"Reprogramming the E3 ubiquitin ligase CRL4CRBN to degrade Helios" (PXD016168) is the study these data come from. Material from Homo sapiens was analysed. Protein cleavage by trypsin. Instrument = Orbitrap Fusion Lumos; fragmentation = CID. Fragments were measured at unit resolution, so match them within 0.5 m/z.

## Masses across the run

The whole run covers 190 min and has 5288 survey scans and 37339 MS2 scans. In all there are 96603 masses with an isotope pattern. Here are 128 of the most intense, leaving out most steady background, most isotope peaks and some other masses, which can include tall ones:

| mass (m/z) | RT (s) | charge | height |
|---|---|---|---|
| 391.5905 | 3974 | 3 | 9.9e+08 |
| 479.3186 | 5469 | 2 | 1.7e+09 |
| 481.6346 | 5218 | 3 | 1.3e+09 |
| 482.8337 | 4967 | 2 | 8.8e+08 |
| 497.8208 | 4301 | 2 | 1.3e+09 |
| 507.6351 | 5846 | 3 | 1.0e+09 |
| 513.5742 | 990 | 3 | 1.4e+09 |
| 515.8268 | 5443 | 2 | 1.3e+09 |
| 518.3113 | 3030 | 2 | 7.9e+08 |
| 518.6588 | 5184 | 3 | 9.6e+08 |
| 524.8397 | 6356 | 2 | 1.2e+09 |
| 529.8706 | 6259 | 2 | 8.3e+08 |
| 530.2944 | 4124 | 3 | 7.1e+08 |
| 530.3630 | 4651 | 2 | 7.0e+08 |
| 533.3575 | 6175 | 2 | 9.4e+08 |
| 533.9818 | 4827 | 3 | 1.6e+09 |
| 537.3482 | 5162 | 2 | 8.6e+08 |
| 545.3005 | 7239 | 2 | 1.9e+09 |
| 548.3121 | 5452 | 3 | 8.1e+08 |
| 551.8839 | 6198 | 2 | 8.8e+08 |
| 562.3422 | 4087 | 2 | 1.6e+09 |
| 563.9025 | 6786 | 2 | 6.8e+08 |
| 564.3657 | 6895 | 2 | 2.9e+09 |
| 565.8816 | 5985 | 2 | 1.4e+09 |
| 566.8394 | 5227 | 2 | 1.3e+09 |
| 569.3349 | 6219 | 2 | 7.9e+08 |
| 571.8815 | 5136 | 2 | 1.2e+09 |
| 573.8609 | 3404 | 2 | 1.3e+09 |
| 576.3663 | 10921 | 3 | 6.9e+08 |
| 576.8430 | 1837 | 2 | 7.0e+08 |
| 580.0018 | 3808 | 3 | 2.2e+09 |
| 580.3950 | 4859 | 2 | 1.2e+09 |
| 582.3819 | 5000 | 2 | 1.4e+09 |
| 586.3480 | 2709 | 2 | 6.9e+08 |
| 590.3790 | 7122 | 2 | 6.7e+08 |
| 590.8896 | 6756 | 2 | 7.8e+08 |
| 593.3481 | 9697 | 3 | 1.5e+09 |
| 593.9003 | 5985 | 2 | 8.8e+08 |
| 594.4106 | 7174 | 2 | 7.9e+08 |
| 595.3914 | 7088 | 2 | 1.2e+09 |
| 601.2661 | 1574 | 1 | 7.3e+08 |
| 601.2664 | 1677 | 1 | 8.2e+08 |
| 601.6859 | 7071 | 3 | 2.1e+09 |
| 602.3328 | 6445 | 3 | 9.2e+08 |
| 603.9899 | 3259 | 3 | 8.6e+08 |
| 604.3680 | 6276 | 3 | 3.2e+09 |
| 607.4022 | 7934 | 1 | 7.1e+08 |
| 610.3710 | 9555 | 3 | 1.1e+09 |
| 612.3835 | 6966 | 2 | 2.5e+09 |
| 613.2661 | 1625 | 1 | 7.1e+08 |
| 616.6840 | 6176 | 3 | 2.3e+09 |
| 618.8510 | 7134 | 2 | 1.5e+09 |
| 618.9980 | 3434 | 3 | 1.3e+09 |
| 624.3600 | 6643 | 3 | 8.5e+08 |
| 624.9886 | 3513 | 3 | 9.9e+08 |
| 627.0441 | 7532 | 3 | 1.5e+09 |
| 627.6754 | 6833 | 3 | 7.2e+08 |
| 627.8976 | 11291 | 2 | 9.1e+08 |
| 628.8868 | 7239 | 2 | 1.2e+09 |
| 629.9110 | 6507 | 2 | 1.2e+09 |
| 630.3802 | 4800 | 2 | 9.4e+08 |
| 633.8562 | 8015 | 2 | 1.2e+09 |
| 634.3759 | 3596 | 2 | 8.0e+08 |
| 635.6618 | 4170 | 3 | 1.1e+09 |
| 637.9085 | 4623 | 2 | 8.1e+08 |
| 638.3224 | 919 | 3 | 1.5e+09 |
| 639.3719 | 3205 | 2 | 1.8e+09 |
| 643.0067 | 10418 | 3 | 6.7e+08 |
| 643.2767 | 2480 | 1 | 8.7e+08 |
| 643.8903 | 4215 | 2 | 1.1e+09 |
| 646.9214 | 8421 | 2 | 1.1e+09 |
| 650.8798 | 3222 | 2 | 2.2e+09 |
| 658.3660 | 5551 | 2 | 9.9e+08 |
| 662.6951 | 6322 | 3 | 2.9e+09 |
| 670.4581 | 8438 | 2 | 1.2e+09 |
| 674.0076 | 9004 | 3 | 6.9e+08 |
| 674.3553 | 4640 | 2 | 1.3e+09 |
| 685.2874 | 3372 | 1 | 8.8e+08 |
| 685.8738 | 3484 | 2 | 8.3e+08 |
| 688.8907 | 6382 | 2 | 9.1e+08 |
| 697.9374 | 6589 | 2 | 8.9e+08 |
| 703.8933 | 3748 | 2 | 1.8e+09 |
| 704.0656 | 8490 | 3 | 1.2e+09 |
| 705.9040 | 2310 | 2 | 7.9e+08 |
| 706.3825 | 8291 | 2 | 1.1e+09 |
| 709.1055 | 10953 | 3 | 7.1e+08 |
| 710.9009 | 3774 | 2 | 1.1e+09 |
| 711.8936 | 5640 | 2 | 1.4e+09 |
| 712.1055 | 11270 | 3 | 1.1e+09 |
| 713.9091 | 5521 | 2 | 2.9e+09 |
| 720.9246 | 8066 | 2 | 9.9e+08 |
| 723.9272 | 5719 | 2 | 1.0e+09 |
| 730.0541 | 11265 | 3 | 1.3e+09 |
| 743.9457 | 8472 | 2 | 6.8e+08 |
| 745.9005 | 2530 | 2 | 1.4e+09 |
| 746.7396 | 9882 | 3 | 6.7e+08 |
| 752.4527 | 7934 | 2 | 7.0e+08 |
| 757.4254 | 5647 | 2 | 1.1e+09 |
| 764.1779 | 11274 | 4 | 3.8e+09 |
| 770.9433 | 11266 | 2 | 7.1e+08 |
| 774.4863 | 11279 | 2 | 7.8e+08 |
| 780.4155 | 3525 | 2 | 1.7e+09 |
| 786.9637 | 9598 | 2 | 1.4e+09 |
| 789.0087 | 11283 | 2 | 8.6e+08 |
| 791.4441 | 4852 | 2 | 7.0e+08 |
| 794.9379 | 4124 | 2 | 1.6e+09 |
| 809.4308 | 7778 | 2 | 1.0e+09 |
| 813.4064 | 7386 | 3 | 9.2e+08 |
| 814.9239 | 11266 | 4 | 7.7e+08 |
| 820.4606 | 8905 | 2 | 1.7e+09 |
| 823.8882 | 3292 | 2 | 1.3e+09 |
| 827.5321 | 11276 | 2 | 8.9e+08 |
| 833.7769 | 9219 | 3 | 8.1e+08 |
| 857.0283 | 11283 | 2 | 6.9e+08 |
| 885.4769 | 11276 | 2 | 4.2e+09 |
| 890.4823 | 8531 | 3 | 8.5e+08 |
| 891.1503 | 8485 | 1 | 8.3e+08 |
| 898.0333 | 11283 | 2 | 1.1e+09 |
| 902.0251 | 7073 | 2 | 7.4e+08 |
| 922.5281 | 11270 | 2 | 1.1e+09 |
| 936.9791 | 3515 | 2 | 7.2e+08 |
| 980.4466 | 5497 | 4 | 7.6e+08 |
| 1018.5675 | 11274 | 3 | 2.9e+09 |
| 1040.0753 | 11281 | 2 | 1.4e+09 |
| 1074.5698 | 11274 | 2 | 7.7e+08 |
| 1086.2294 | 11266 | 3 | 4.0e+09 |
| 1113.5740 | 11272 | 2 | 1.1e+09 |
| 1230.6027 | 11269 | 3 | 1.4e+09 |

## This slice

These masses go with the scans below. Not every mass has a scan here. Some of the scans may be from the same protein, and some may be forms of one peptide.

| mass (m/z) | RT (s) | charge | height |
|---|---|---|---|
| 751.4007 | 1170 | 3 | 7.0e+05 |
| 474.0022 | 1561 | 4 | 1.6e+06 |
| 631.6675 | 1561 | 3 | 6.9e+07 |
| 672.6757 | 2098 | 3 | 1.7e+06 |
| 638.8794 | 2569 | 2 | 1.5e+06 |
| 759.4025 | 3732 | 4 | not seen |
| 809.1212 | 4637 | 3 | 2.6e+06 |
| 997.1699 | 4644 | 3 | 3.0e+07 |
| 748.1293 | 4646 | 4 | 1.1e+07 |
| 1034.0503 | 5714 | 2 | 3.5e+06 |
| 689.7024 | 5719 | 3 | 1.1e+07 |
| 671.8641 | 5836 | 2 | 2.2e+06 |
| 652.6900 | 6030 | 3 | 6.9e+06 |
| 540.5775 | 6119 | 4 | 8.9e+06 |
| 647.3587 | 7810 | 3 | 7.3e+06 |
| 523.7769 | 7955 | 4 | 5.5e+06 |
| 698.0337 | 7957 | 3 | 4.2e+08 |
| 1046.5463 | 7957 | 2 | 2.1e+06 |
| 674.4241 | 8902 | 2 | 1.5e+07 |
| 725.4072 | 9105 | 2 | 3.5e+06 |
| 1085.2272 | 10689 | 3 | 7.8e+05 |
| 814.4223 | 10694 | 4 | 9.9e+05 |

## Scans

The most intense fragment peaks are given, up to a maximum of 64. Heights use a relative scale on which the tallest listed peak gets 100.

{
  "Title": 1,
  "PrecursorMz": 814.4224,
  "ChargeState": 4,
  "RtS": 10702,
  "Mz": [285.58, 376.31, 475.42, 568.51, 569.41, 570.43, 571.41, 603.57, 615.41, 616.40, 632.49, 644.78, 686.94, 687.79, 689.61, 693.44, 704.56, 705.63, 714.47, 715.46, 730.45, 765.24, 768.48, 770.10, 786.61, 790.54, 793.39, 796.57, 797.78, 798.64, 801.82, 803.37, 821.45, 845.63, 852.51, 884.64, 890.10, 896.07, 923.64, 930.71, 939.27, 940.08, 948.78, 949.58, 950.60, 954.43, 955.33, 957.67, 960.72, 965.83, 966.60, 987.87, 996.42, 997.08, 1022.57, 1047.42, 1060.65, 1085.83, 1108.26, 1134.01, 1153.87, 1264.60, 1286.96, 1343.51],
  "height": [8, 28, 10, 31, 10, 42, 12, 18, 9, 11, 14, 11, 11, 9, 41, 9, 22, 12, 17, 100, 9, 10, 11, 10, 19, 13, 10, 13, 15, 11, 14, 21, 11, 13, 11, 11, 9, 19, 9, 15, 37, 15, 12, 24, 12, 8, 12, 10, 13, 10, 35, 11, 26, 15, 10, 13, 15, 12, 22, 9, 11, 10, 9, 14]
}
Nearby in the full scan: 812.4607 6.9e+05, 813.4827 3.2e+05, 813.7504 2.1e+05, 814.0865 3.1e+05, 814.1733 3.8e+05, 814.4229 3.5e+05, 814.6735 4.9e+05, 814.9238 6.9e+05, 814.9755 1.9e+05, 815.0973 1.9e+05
Matched peaks: 376.31 y1+ +K(tmt) | 603.57 y3+ +NL | 704.56 y4+ +T | 1022.57 y7+ +GNF | 939.27 y15++ | 996.42 y16++ +N | 693.44 b4+ | 821.45 b5+ +Q | 949.58 b6+ +Q | 689.61 b9++ +WQN | 568.51 y8++ or b7++ | 965.83 y6+ or b14++ | 705.63 y4+ iso1 | 950.60 b6+ iso1
Proposed sequence: (tmt)-TSFQQQWQNPNENVSTIGNFTNLK(tmt) picked at isotope +1
Reliability: 80%
Could also be: (tmt)-TSFQQQWQN(deam)PNENVSTIGNFTNLK(tmt) 5%; other 15%

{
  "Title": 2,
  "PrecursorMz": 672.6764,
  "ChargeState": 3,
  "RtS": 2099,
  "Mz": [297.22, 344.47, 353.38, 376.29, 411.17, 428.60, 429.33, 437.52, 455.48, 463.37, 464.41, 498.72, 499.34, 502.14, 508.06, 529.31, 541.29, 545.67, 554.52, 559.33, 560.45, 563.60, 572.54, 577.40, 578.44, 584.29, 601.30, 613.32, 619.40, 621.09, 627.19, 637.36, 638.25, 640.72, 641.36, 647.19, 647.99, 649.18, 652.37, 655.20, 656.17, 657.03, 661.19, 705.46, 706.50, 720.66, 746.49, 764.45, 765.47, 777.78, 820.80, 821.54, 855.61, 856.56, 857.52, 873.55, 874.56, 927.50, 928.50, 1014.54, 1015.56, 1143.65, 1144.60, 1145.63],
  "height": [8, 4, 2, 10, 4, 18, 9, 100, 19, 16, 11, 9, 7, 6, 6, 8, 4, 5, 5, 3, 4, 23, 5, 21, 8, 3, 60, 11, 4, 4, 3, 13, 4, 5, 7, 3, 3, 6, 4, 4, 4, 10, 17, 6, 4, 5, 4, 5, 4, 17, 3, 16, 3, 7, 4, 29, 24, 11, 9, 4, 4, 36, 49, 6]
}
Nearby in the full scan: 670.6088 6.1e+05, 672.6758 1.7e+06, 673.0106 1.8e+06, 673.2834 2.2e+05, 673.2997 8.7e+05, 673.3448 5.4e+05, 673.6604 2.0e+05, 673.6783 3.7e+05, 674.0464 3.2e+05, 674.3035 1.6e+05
Matched peaks: 376.29 y1+ +K(tmt) | 463.37 y2+ +S | 577.40 y3+ +N | 705.46 y4+ +Q | 873.55 y6+ +PA | 437.52 y6++ | 764.45 b5+ | 927.50 b6+ +Y | 1014.54 b7+ +S | 1143.65 b8+ +E | 855.61 y6-H2O+ | 856.56 y6-NH3+ | 746.49 b5-H2O+ | 498.72 b7-H2O++ | 563.60 b8-H2O++ | 777.78 b12++ or y12++ | 578.44 y3+ iso1 | 857.52 y6-NH3+ iso1
Proposed sequence: (tmt)-MTNTSYSEPAQNSK(tmt)
Reliability: 99%

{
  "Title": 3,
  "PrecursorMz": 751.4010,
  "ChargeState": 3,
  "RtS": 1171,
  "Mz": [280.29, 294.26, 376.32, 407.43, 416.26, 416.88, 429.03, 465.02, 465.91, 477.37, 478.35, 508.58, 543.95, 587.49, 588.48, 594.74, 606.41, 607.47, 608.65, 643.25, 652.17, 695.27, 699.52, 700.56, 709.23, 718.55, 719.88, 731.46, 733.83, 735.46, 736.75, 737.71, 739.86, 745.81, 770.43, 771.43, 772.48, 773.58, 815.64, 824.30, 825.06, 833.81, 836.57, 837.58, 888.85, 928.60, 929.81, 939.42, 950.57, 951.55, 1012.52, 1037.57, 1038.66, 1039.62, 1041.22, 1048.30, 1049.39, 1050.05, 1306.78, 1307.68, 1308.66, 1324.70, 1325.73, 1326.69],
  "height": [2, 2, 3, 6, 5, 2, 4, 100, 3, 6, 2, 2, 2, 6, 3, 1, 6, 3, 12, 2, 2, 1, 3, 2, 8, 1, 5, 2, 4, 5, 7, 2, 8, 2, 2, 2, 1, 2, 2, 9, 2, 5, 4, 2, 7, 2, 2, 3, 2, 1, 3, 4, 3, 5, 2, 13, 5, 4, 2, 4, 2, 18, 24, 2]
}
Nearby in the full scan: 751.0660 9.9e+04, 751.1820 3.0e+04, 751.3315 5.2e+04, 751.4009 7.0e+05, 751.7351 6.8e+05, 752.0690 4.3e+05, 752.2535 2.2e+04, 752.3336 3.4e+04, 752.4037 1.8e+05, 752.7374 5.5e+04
Matched peaks: 376.32 y1+ +K(tmt) | 477.37 y2+ +T | 606.41 y3+ +E | 735.46 y4+ +E | 836.57 y5+ +T | 950.57 y6+ +N | 1037.57 y7+ +S | 1324.70 y10+ +SAE | 587.49 b1+ +(tmt)-K(tmt) | 407.43 b3++ +PE | 928.60 b4+ +N(deam) | 465.02 b4++ | 543.95 b6++ +SA | 608.65 b7++ +E | 709.23 b9++ +SN | 824.30 b11++ +TE | 1307.68 y10-NH3+ | 478.35 y2+ iso1 | 607.47 y3+ iso1 | 837.58 y5+ iso1 | 951.55 y6+ iso1 | 1308.66 y10-NH3+ iso1
Proposed sequence: (tmt)-K(tmt)PEN(deam)SAESNTEETK(tmt)
Reliability: 98%

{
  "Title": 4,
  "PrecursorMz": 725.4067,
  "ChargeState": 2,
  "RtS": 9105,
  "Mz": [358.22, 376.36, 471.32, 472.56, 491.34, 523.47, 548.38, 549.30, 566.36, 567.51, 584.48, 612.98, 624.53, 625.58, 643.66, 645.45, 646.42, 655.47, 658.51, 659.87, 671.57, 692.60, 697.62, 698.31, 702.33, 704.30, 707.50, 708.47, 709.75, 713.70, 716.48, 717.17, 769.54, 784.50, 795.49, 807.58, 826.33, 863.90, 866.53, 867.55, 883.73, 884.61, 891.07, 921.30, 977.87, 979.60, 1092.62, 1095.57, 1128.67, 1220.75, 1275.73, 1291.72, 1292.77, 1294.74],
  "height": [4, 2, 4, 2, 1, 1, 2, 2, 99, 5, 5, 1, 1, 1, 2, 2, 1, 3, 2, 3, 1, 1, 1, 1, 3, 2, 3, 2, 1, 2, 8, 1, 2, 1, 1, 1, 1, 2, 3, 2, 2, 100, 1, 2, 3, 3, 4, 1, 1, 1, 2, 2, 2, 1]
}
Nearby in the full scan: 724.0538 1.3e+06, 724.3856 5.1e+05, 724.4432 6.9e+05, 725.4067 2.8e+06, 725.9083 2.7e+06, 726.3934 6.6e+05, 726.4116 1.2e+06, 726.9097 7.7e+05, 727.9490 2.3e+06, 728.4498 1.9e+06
Matched peaks: 566.36 y4+ | 979.60 y8+ | 1092.62 y9+ +L | 358.22 b1+ +(tmt)-Q | 471.32 b2+ +L | 584.48 b3+ +L | 655.47 b4+ +A | 884.61 b6+ +ND | 716.48 parent-H2O++
Proposed sequence: (tmt)-QLLANDPFFR
Reliability: 99%

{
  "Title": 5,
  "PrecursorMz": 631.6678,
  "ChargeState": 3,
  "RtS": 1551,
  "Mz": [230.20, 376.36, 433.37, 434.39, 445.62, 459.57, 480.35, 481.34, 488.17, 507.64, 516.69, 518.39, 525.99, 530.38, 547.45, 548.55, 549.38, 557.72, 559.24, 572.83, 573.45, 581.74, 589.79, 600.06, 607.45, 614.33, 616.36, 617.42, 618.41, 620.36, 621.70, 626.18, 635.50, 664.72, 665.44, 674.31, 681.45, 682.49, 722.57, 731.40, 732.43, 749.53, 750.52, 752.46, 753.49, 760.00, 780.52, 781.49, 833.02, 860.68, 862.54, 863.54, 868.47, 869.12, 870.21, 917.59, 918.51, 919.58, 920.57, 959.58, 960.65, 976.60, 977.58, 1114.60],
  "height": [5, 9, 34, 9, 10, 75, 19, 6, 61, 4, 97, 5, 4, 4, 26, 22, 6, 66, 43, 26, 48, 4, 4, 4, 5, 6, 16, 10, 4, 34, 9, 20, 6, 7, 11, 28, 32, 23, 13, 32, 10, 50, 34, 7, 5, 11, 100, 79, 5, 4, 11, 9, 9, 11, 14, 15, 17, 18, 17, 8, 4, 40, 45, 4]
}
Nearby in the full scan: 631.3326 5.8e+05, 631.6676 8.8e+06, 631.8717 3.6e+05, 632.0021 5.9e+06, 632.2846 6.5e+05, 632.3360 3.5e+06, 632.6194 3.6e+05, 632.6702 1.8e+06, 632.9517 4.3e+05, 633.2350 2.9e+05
Matched peaks: 376.36 y1+ +K(tmt) | 433.37 y2+ +G | 547.45 y3+ +N | 749.53 y5+ +DS | 862.54 y6+ +L | 919.58 y7+ +G | 976.60 y8+ +G | 557.72 y9++ +H | 518.39 b3+ +(tmt)-NSS | 681.45 b4+ +Y | 780.52 b5+ +V | 917.59 b6+ +H | 488.17 b7++ +G | 516.69 b8++ +G | 572.83 b9++ +L | 674.31 b11++ +DS | 530.38 y3-NH3+ | 616.36 y4-H2O+ | 959.58 y8-NH3+ | 752.46 a5+ | 459.57 b6++ or y11+++ | 434.39 y2+ iso1 | 960.65 y8-NH3+ iso1
Proposed sequence: (tmt)-NSSYVHGGLDSNGK(tmt)
Reliability: 99%

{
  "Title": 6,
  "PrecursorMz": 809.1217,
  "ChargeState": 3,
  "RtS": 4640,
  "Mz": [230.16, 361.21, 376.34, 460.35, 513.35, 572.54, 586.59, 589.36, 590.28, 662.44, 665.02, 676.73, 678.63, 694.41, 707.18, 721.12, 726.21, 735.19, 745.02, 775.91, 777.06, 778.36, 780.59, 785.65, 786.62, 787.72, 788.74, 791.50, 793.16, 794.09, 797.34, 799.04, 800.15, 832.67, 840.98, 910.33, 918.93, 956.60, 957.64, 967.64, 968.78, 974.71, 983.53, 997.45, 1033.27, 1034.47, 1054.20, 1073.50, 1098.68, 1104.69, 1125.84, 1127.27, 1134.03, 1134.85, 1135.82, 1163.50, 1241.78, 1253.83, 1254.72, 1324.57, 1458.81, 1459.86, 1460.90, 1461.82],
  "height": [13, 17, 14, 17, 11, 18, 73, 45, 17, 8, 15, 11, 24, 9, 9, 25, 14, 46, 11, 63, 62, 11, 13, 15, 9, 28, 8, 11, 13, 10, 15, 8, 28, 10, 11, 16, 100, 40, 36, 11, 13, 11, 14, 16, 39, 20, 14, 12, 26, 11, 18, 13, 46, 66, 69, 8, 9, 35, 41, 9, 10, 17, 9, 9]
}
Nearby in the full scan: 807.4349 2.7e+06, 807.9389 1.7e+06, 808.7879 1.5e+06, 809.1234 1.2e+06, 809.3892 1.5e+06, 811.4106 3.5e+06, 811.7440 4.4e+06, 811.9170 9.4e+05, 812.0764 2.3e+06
Matched peaks: 956.60 y9+ | 1253.83 y12+ +PSL | 918.93 y15++ +PQK(tmt) | 983.53 y16++ +E | 361.21 b1+ +(tmt)-M | 460.35 b2+ +V | 589.36 b3+ +E | 586.59 b6++ +PQK(tmt) | 678.63 b8++ +PS | 735.19 b9++ +L | 840.98 b11++ +PN | 968.78 b13++ +QQ | 997.45 b14++ +G | 1125.84 b17++ +IGS | 726.21 b9-H2O++ | 590.28 b3+ iso1
Proposed sequence: (tmt)-MVEPQK(tmt)PSLPNQQGIGSR picked at isotope +1
Reliability: 50%
Could also be: (tmt)-MVEPQK(tmt)PSLPN(deam)QQGIGSR 40%; (tmt)-MVEPQ(deam)K(tmt)PSLPNQQGIGSR 5%

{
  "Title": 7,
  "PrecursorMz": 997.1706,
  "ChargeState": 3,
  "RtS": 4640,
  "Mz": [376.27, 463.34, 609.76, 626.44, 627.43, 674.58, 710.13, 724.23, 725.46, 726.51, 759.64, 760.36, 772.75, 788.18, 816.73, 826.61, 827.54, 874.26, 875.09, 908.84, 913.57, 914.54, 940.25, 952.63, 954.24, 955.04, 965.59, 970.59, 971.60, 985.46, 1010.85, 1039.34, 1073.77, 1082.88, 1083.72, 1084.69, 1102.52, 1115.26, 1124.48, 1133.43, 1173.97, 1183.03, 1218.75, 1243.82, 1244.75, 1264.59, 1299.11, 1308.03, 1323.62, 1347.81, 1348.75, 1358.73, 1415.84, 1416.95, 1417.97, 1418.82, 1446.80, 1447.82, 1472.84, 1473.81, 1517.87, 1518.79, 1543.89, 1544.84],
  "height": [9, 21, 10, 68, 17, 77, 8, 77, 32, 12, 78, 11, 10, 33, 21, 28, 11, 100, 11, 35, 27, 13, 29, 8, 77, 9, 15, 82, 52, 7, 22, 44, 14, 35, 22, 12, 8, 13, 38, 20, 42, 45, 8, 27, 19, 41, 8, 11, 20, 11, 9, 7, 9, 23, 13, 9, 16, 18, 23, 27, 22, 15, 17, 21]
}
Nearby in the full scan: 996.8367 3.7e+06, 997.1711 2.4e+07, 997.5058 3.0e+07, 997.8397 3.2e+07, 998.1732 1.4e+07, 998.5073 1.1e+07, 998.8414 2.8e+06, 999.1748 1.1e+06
Matched peaks: 376.27 y1+ +K(tmt) | 463.34 y2+ +S | 626.44 y3+ +Y | 725.46 y4+ +V | 826.61 y5+ +T | 913.57 y6+ +S | 970.59 y7+ +G | 1083.72 y8+ +I | 1243.82 y9+ +C(cam) | 1358.73 y10+ +D | 1415.84 y11+ +G | 1472.84 y12+ +G | 1543.89 y13+ +A | 772.75 y13++ | 1323.62 y20++ | 1218.75 b6+ | 1347.81 b7+ +E | 1446.80 b8+ +V | 724.23 b8++ | 1517.87 b9+ +A | 759.64 b9++ | 788.18 b10++ +G | 816.73 b11++ +G | 874.26 b12++ +D | 954.24 b13++ +C(cam) | 1010.85 b14++ +I | 1039.34 b15++ +G | 1082.88 b16++ +S | 1133.43 b17++ +T | 1183.03 b18++ +V | 1264.59 b19++ +Y | 1308.03 b20++ +S | 952.63 y7-H2O+ | 1073.77 b16-H2O++ | 674.58 a2+ or b7++ | 627.43 y3+ iso1 | 726.51 y4+ iso1 | 827.54 y5+ iso1 | 914.54 y6+ iso1 | 971.60 y7+ iso1 | 1084.69 y8+ iso1 | 1244.75 y9+ iso1 | 1348.75 b7+ iso1 | 1447.82 b8+ iso1 | 1518.79 b9+ iso1
Proposed sequence: (tmt)-DK(tmt)EEEEEVAGGDC(cam)IGSTVYSK(tmt)
Reliability: 99%

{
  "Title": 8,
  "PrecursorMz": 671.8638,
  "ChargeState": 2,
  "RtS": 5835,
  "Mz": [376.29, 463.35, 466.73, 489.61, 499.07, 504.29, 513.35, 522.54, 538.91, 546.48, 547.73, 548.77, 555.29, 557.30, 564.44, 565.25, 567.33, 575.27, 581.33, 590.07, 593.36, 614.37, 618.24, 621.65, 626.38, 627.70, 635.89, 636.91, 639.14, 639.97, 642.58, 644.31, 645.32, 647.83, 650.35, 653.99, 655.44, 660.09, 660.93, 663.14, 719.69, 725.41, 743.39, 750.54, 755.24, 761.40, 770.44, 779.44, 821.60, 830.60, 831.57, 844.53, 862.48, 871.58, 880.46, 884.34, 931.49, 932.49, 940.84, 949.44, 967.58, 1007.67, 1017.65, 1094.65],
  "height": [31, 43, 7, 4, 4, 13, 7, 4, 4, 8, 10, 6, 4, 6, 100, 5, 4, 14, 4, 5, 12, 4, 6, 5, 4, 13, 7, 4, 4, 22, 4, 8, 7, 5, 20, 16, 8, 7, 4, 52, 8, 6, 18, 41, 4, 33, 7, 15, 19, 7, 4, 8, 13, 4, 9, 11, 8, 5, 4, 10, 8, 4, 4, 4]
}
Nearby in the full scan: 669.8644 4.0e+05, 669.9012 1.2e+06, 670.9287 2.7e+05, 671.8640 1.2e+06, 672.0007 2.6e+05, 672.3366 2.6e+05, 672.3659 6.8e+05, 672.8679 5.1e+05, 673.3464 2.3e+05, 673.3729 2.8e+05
Matched peaks: 376.29 y1+ +K(tmt) | 463.35 y2+ +S | 564.44 y3+ +T | 750.54 y5+ +SV | 821.60 y6+ +A | 1007.67 y7+ +W | 1094.65 y8+ +S | 593.36 b5+ | 779.44 b7+ +SV | 880.46 b8+ +T | 967.58 b9+ +S | 546.48 y3-H2O+ | 504.29 b4-H2O+ | 575.27 b5-H2O+ | 761.40 b7-H2O+ | 862.48 b8-H2O+ | 949.44 b9-H2O+ | 663.14 parent-H2O++ | 565.25 y3+ iso1
Proposed sequence: TFSWASVTSK(tmt)
Reliability: 99%

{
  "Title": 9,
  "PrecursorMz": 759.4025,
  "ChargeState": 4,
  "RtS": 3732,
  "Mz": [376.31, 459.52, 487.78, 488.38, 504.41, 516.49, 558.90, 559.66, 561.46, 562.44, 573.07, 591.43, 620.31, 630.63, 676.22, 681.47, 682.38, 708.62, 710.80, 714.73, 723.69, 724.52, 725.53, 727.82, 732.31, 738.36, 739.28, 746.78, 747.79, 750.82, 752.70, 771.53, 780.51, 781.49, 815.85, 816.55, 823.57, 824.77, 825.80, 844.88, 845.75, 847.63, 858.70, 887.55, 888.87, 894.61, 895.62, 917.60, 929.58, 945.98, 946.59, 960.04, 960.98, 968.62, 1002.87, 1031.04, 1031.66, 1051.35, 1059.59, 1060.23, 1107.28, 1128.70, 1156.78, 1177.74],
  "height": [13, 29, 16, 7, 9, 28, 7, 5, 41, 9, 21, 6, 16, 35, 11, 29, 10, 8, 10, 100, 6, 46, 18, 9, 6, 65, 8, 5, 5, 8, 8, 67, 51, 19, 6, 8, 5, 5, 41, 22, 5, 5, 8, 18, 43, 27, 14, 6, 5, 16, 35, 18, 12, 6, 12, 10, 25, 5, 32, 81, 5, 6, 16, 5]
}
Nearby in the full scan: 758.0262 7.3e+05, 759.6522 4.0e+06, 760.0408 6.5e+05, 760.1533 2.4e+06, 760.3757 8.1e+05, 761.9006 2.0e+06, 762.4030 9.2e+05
Compared with scan 5, this peptide measures about 1141.60 Da heavier. Recurring here: scan 5's b4+, b5+, b6+, b7++, b8++, b9++ and y1+.
Matched peaks: 376.31 y1+ +K(tmt) | 504.41 y2+ +Q | 561.46 y3+ +G | 724.52 y4+ +Y | 823.57 y5+ +V | 894.61 y6+ +A | 888.87 y13++ | 945.98 y14++ +D | 1002.87 y15++ +L | 1031.04 y16++ +G | 1059.59 y17++ +G | 681.47 b4+ | 780.51 b5+ +V | 917.60 b6+ +H | 459.52 b6++ | 487.78 b7++ +G | 516.49 b8++ +G | 573.07 b9++ +L | 630.63 b10++ +D | 750.82 b13++ +SN(-nh3)G | 929.58 b14++ +K(tmt) | 620.31 b14+++ | 676.22 b16+++ +PA | 714.73 b17+++ +D | 738.36 b18+++ +A | 771.53 b19+++ +V | 825.80 b20+++ +Y | 844.88 y12++ or b21+++ | 562.44 y3+ iso1 | 682.38 b4+ iso1 | 725.53 y4+ iso1 | 781.49 b5+ iso1 | 895.62 y6+ iso1
Proposed sequence: (tmt)-NSSYVHGGLDSN(-nh3)GK(tmt)PADAVYGQK(tmt)
Reliability: 70%
Could also be: other 30%

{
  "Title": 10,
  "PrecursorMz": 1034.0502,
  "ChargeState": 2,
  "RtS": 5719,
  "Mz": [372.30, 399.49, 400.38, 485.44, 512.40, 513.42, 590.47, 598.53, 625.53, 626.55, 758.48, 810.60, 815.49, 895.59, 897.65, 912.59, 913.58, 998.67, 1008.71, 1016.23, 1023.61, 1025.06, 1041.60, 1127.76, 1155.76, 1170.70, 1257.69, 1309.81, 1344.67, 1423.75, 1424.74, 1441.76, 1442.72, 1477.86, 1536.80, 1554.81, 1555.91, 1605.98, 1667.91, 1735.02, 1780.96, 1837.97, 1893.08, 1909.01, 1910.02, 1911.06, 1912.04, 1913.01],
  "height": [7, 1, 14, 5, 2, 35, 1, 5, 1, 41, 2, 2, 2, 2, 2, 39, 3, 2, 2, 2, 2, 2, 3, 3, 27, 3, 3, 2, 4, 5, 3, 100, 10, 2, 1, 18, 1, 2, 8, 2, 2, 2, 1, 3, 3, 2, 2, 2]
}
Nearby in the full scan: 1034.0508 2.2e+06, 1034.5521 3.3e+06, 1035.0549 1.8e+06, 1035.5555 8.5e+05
Matched peaks: 590.47 y5+ | 758.48 y7+ +PA | 815.49 y8+ +G | 912.59 y9+ +P | 1041.60 y10+ +E | 1170.70 y11+ +E | 1257.69 y12+ +S | 1344.67 y13+ +S | 1441.76 y14+ +P | 1554.81 y15+ +L | 1667.91 y16+ +L | 400.38 b2+ +(tmt)-GL | 513.42 b3+ +L | 626.55 b4+ +L | 810.60 b6+ +PS | 897.65 b7+ +S | 1155.76 b9+ +EE | 1309.81 b11+ +PG | 1477.86 b13+ +PA | 1605.98 b14+ +Q | 1735.02 b15+ +E | 1893.08 b17+ +AS | 1023.61 y10-H2O+ | 512.40 y10-H2O++ | 1423.75 y14-H2O+ | 1536.80 y15-H2O+ | 1008.71 b8-H2O+ | 372.30 a2+ | 485.44 a3+ | 598.53 a4+ | 1127.76 a9+ | 1025.06 parent-H2O++ | 913.58 y9+ iso1 | 1442.72 y14+ iso1 | 1555.91 y15+ iso1
Proposed sequence: (tmt)-GLLLPSSEEPGPAQEASR
Reliability: 99%

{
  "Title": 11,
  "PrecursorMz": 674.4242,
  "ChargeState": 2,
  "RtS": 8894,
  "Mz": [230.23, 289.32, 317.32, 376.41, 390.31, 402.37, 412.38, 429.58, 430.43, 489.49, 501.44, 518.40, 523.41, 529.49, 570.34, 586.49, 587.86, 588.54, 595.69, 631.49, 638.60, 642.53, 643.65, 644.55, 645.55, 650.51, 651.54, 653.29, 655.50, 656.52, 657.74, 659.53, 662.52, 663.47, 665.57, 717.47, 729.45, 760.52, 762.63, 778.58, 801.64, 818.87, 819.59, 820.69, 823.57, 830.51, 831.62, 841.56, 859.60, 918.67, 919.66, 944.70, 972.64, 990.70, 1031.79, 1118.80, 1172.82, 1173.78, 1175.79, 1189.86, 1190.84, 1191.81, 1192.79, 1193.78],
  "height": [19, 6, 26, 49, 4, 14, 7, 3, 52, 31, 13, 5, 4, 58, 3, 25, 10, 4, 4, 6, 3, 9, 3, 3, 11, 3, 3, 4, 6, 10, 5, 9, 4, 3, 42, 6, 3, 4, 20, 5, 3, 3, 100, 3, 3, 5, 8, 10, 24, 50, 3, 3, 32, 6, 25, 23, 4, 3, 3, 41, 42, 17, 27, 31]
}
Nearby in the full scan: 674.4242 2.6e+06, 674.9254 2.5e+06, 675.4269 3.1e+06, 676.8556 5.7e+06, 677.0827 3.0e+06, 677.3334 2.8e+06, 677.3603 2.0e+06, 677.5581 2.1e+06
Matched peaks: 376.41 y1+ +K(tmt) | 489.49 y2+ +L | 762.63 y4+ +SW | 819.59 y5+ +G | 918.67 y6+ +V | 1031.79 y7+ +L | 317.32 b1+ +(tmt)-S | 430.43 b2+ +L | 529.49 b3+ +V | 586.49 b4+ +G | 859.60 b6+ +SW | 972.64 b7+ +L | 801.64 y5-H2O+ | 412.38 b2-H2O+ | 655.50 b5-H2O+ | 656.52 b5-NH3+ | 841.56 b6-H2O+ | 289.32 a1+ | 402.37 a2+ | 501.44 a3+ | 645.55 a5+ | 831.62 a6+ | 944.70 a7+ | 665.57 parent-H2O++ | 820.69 y5+ iso1 | 919.66 y6+ iso1
Proposed sequence: (tmt)-SLVGSWLK(tmt)
Reliability: 99%

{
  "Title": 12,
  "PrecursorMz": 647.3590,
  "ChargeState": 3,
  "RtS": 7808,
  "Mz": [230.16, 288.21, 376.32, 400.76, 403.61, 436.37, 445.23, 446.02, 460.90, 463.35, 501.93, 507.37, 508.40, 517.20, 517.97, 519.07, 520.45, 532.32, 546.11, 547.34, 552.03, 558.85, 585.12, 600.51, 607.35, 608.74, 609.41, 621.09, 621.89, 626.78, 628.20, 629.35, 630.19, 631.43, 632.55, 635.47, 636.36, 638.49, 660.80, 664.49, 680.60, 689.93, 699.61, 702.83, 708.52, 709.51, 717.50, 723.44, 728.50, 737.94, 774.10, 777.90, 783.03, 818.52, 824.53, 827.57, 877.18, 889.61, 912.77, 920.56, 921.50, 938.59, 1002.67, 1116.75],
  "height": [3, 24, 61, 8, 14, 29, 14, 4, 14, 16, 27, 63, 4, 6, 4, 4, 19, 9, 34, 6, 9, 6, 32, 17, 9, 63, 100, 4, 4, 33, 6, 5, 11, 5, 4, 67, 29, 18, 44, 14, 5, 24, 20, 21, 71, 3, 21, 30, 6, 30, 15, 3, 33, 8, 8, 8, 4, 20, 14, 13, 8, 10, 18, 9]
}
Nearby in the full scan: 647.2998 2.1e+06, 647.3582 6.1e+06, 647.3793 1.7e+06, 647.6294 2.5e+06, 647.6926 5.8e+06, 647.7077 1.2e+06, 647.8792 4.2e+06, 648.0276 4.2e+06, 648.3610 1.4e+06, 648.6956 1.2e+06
Matched peaks: 376.32 y1+ +K(tmt) | 507.37 y2+ +M | 723.44 y4+ +SE | 824.53 y5+ +T | 938.59 y6+ +N | 717.50 b5+ | 818.52 b6+ +T | 889.61 b7+ +A | 445.23 b7++ | 1002.67 b8+ +L | 501.93 b8++ | 1116.75 b9+ +N | 558.85 b9++ | 609.41 b10++ +T | 783.03 b13++ +SEM | 920.56 y6-H2O+ | 436.37 b7-H2O++ | 600.51 b10-H2O++ | 708.52 b12-H2O++ | 774.10 b13-H2O++ | 508.40 y2+ iso1
Proposed sequence: (tmt)-SVMIGTALNTSEMK(tmt)
Reliability: 99%

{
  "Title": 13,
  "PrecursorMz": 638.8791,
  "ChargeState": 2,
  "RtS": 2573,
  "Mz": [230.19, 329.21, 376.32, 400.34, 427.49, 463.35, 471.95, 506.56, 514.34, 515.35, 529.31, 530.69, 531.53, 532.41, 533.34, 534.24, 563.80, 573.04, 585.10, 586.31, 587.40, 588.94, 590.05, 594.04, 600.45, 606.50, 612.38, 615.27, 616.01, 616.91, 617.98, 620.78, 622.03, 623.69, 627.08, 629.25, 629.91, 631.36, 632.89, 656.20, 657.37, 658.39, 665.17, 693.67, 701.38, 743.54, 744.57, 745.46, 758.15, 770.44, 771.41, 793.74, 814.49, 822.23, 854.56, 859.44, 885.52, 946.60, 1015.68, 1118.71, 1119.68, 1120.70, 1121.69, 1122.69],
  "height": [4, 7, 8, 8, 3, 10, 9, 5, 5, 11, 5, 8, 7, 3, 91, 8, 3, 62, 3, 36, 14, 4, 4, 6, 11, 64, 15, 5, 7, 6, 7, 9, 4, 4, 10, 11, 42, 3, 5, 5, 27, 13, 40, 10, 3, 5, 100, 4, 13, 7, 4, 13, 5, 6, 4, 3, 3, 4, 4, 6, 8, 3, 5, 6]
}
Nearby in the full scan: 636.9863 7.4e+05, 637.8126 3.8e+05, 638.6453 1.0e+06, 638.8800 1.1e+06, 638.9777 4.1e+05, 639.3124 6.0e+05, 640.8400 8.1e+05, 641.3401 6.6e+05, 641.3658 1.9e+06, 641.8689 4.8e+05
Matched peaks: 376.32 y1+ +K(tmt) | 463.35 y2+ +S | 744.57 y5+ +PLA | 859.44 y6+ +D | 946.60 y7+ +S | 533.34 b3+ +(tmt)-TSD | 743.54 b5+ +PL | 814.49 b6+ +A | 400.34 b2-H2O+ | 515.35 b3-H2O+ | 612.38 b4-H2O+ | 629.91 parent-H2O++ | 745.46 y5+ iso1
Proposed sequence: (tmt)-TSDPLASK(tmt)
Reliability: 99%

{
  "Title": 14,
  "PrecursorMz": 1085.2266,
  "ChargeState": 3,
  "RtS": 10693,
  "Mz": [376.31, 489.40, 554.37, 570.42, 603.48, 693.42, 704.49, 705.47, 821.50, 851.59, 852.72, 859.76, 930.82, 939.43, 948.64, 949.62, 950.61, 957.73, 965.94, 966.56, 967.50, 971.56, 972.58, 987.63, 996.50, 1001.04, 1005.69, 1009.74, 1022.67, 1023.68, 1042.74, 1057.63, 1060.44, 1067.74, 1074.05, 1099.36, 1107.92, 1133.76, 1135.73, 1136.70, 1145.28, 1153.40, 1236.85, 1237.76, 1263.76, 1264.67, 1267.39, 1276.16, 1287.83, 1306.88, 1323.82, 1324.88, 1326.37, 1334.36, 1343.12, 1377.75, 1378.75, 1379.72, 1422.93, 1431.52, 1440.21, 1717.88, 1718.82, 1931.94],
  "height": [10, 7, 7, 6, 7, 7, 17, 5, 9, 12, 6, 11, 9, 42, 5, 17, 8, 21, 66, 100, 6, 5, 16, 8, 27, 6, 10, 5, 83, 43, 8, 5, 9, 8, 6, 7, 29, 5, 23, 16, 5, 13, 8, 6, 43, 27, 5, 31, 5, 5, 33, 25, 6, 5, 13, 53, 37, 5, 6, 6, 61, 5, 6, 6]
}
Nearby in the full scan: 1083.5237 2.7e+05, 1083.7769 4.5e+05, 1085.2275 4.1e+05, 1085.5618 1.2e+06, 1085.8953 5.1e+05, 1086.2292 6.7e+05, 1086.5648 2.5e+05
Matched peaks: 376.31 y1+ +K(tmt) | 489.40 y2+ +L | 603.48 y3+ +N | 704.49 y4+ +T | 851.59 y5+ +F | 1022.67 y7+ +GN | 1135.73 y8+ +I | 1236.85 y9+ +T | 1323.82 y10+ +S | 1422.93 y11+ +V | 939.43 y15++ | 996.50 y16++ +N | 1153.40 y18++ +WQ | 693.42 b4+ | 821.50 b5+ +Q | 949.62 b6+ +Q | 1263.76 b8+ +WQ | 1377.75 b9+ +N | 1717.88 b12+ +PNE | 859.76 b12++ | 965.94 b14++ +NV | 1009.74 b15++ +S | 1145.28 b18++ +TIG | 1326.37 b21++ +NFT | 948.64 y6-NH3+ | 1005.69 y7-NH3+ | 1306.88 y10-NH3+ | 1107.92 b17-H2O++ | 1060.44 y17++ or b16++ | 705.47 y4+ iso1 | 852.72 y5+ iso1 | 950.61 b6+ iso1 | 1023.68 y7+ iso1 | 1136.70 y8+ iso1 | 1237.76 y9+ iso1 | 1264.67 b8+ iso1 | 1324.88 y10+ iso1 | 1378.75 b9+ iso1 | 1718.82 b12+ iso1
Proposed sequence: (tmt)-TSFQQQWQNPNENVSTIGNFTNLK(tmt)
Reliability: 99%

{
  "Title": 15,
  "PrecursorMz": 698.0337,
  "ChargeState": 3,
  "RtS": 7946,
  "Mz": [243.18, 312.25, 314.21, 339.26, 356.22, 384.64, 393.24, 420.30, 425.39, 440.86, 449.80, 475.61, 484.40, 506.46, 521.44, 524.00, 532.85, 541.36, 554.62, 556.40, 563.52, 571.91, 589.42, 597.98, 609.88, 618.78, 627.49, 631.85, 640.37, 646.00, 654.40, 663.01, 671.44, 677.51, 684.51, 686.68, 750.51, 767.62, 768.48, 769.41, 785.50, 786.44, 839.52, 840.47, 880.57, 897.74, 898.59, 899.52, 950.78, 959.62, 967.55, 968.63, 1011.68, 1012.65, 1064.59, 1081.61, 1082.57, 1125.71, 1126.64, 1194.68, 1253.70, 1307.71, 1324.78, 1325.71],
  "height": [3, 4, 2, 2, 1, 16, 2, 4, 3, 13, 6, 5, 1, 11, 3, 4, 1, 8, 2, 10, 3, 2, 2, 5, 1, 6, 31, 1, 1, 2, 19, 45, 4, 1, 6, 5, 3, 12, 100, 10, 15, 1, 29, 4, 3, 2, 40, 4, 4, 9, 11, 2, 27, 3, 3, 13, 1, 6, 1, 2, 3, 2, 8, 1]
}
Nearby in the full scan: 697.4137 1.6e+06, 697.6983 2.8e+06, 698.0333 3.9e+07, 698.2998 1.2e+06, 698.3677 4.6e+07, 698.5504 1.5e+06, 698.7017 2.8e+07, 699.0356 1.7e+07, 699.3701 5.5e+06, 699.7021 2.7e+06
Matched peaks: 312.25 y2+ +HR | 425.39 y3+ +L | 556.40 y4+ +M | 671.44 y5+ +D | 768.48 y6+ +P | 839.52 y7+ +A | 420.30 y7++ | 967.55 y8+ +Q | 1081.61 y9+ +N | 541.36 y9++ | 1194.68 y10+ +L | 597.98 y10++ | 1307.71 y11+ +L | 521.44 b2+ +(tmt)-QY | 684.51 b3+ +Y | 785.50 b4+ +T | 898.59 b5+ +L | 1011.68 b6+ +L | 506.46 b6++ | 1125.71 b7+ +N | 563.52 b7++ | 1253.70 b8+ +Q | 627.49 b8++ | 1324.78 b9+ +A | 663.01 b9++ | 959.62 b14++ | 750.51 y6-H2O+ | 1064.59 y9-NH3+ | 767.62 b4-H2O+ | 880.57 b5-H2O+ | 654.40 y11++ or y5-NH3+ | 769.41 y6+ iso1 | 786.44 b4+ iso1 | 840.47 y7+ iso1 | 899.52 b5+ iso1 | 968.63 y8+ iso1 | 1012.65 b6+ iso1 | 1082.57 y9+ iso1 | 1126.64 b7+ iso1 | 1325.71 b9+ iso1
Proposed sequence: (tmt)-QYYTLLNQAPDMLHR
Reliability: 99%

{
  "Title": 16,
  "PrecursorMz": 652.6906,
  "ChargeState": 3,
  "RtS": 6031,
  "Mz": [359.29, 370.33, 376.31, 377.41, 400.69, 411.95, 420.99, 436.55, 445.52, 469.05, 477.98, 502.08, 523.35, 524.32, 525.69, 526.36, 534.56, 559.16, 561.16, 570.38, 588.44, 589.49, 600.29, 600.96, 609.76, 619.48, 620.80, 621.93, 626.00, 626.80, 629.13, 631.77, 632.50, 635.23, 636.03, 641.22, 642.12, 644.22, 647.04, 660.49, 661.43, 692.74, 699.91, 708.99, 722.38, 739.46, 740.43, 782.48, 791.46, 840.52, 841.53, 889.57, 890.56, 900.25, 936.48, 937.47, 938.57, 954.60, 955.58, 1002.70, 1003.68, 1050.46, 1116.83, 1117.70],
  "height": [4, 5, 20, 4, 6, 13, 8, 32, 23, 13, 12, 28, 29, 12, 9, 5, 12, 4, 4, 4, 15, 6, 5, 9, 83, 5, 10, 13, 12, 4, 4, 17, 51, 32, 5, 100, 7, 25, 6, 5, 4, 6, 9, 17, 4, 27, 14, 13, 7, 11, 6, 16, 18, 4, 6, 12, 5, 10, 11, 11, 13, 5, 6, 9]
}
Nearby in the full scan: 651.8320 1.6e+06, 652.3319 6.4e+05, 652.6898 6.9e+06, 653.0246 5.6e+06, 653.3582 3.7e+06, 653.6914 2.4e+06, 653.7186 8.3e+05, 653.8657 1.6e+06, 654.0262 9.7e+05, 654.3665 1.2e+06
Compared with scan 12, the neutral mass is about 15.99 Da heavier. Recurring here: scan 12's b7+, b7++, b8+, b8++, b9+, b9++, b10++ and y1+. Shifted by that mass: that scan's y2+ to 523.35, y4+ to 739.46, y5+ to 840.52, y6+ to 954.60.
Matched peaks: 376.31 y1+ +K(tmt) | 523.35 y2+ +M(ox) | 739.46 y4+ +SE | 370.33 y4++ | 840.52 y5+ +T | 420.99 y5++ | 954.60 y6+ +N | 477.98 y6++ | 534.56 y7++ +L | 620.80 y9++ +TA | 660.49 b4+ | 889.57 b7+ +GTA | 445.52 b7++ | 1002.70 b8+ +L | 502.08 b8++ | 1116.83 b9+ +N | 559.16 b9++ | 609.76 b10++ +T | 722.38 y4-NH3+ | 936.48 y6-H2O+ | 937.47 y6-NH3+ | 436.55 b7-H2O++ | 632.50 a4+ | 377.41 y1+ iso1 | 524.32 y2+ iso1 | 740.43 y4+ iso1 | 841.53 y5+ iso1 | 938.57 y6-NH3+ iso1
Proposed sequence: (tmt)-SVMIGTALNTSEM(ox)K(tmt)
Reliability: 99%

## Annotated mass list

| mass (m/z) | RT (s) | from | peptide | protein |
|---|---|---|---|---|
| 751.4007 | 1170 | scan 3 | (tmt)-K(tmt)PEN(deam)SAESNTEETK(tmt) | SAAL1 |
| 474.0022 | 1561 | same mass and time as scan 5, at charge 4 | (tmt)-NSSYVHGGLDSNGK(tmt) | G3BP1 |
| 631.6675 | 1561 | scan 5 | (tmt)-NSSYVHGGLDSNGK(tmt) | G3BP1 |
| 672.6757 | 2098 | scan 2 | (tmt)-MTNTSYSEPAQNSK(tmt) | RESF1 |
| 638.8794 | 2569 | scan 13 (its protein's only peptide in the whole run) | (tmt)-TSDPLASK(tmt) | QSER1 (rests on one peptide) |
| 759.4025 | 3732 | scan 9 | (tmt)-NSSYVHGGLDSN(-nh3)GK(tmt)PADAVYGQK(tmt) (uncertain) | G3BP1, if the peptide is right |
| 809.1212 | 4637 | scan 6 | (tmt)-MVEPQK(tmt)PSLPNQQGIGSR picked at isotope +1 (uncertain) | RESF1 |
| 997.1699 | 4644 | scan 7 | (tmt)-DK(tmt)EEEEEVAGGDC(cam)IGSTVYSK(tmt) | SAAL1 |
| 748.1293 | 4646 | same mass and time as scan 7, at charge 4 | (tmt)-DK(tmt)EEEEEVAGGDC(cam)IGSTVYSK(tmt) | SAAL1 |
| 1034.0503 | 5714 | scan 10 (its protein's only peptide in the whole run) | (tmt)-GLLLPSSEEPGPAQEASR | ESPL1 (rests on one peptide) |
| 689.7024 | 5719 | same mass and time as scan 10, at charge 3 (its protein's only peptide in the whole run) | (tmt)-GLLLPSSEEPGPAQEASR | ESPL1 (rests on one peptide) |
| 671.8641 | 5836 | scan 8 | TFSWASVTSK(tmt) | G3BP1 |
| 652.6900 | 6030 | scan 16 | (tmt)-SVMIGTALNTSEM(ox)K(tmt) | PMS2 |
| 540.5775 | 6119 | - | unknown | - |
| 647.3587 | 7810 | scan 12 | (tmt)-SVMIGTALNTSEMK(tmt) | PMS2 |
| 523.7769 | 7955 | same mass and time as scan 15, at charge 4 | (tmt)-QYYTLLNQAPDMLHR | G3BP1 |
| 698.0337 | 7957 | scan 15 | (tmt)-QYYTLLNQAPDMLHR | G3BP1 |
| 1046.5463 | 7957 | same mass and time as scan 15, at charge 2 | (tmt)-QYYTLLNQAPDMLHR | G3BP1 |
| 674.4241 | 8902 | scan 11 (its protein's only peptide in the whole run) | (tmt)-SLVGSWLK(tmt) | KIAA0930 (rests on one peptide) |
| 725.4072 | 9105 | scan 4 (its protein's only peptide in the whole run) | (tmt)-QLLANDPFFR | COQ8B (rests on one peptide) |
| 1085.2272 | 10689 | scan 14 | (tmt)-TSFQQQWQNPNENVSTIGNFTNLK(tmt) | RESF1 |
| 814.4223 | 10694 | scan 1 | (tmt)-TSFQQQWQNPNENVSTIGNFTNLK(tmt) picked at isotope +1 (uncertain) | RESF1 |

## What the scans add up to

- Scans 1, 2, 6 and 14: 3 peptides of Retroelement silencing factor 1 (RESF1, Q9HCM1). These scans cover residues 318-341, 429-442 and 920-937 of its 1747 residues.
- Scans 3 and 7: 2 peptides of Protein SAAL1 (SAAL1, Q96ER3). These scans cover residues 13-33 and 369-382 of its 474 residues.
- Scans 5, 8 and 15: 3 peptides of Ras GTPase-activating protein-binding protein 1 (G3BP1, Q13283). These scans cover residues 18-32, 37-50 and 248-257 of its 466 residues. Scan 9 may belong here too.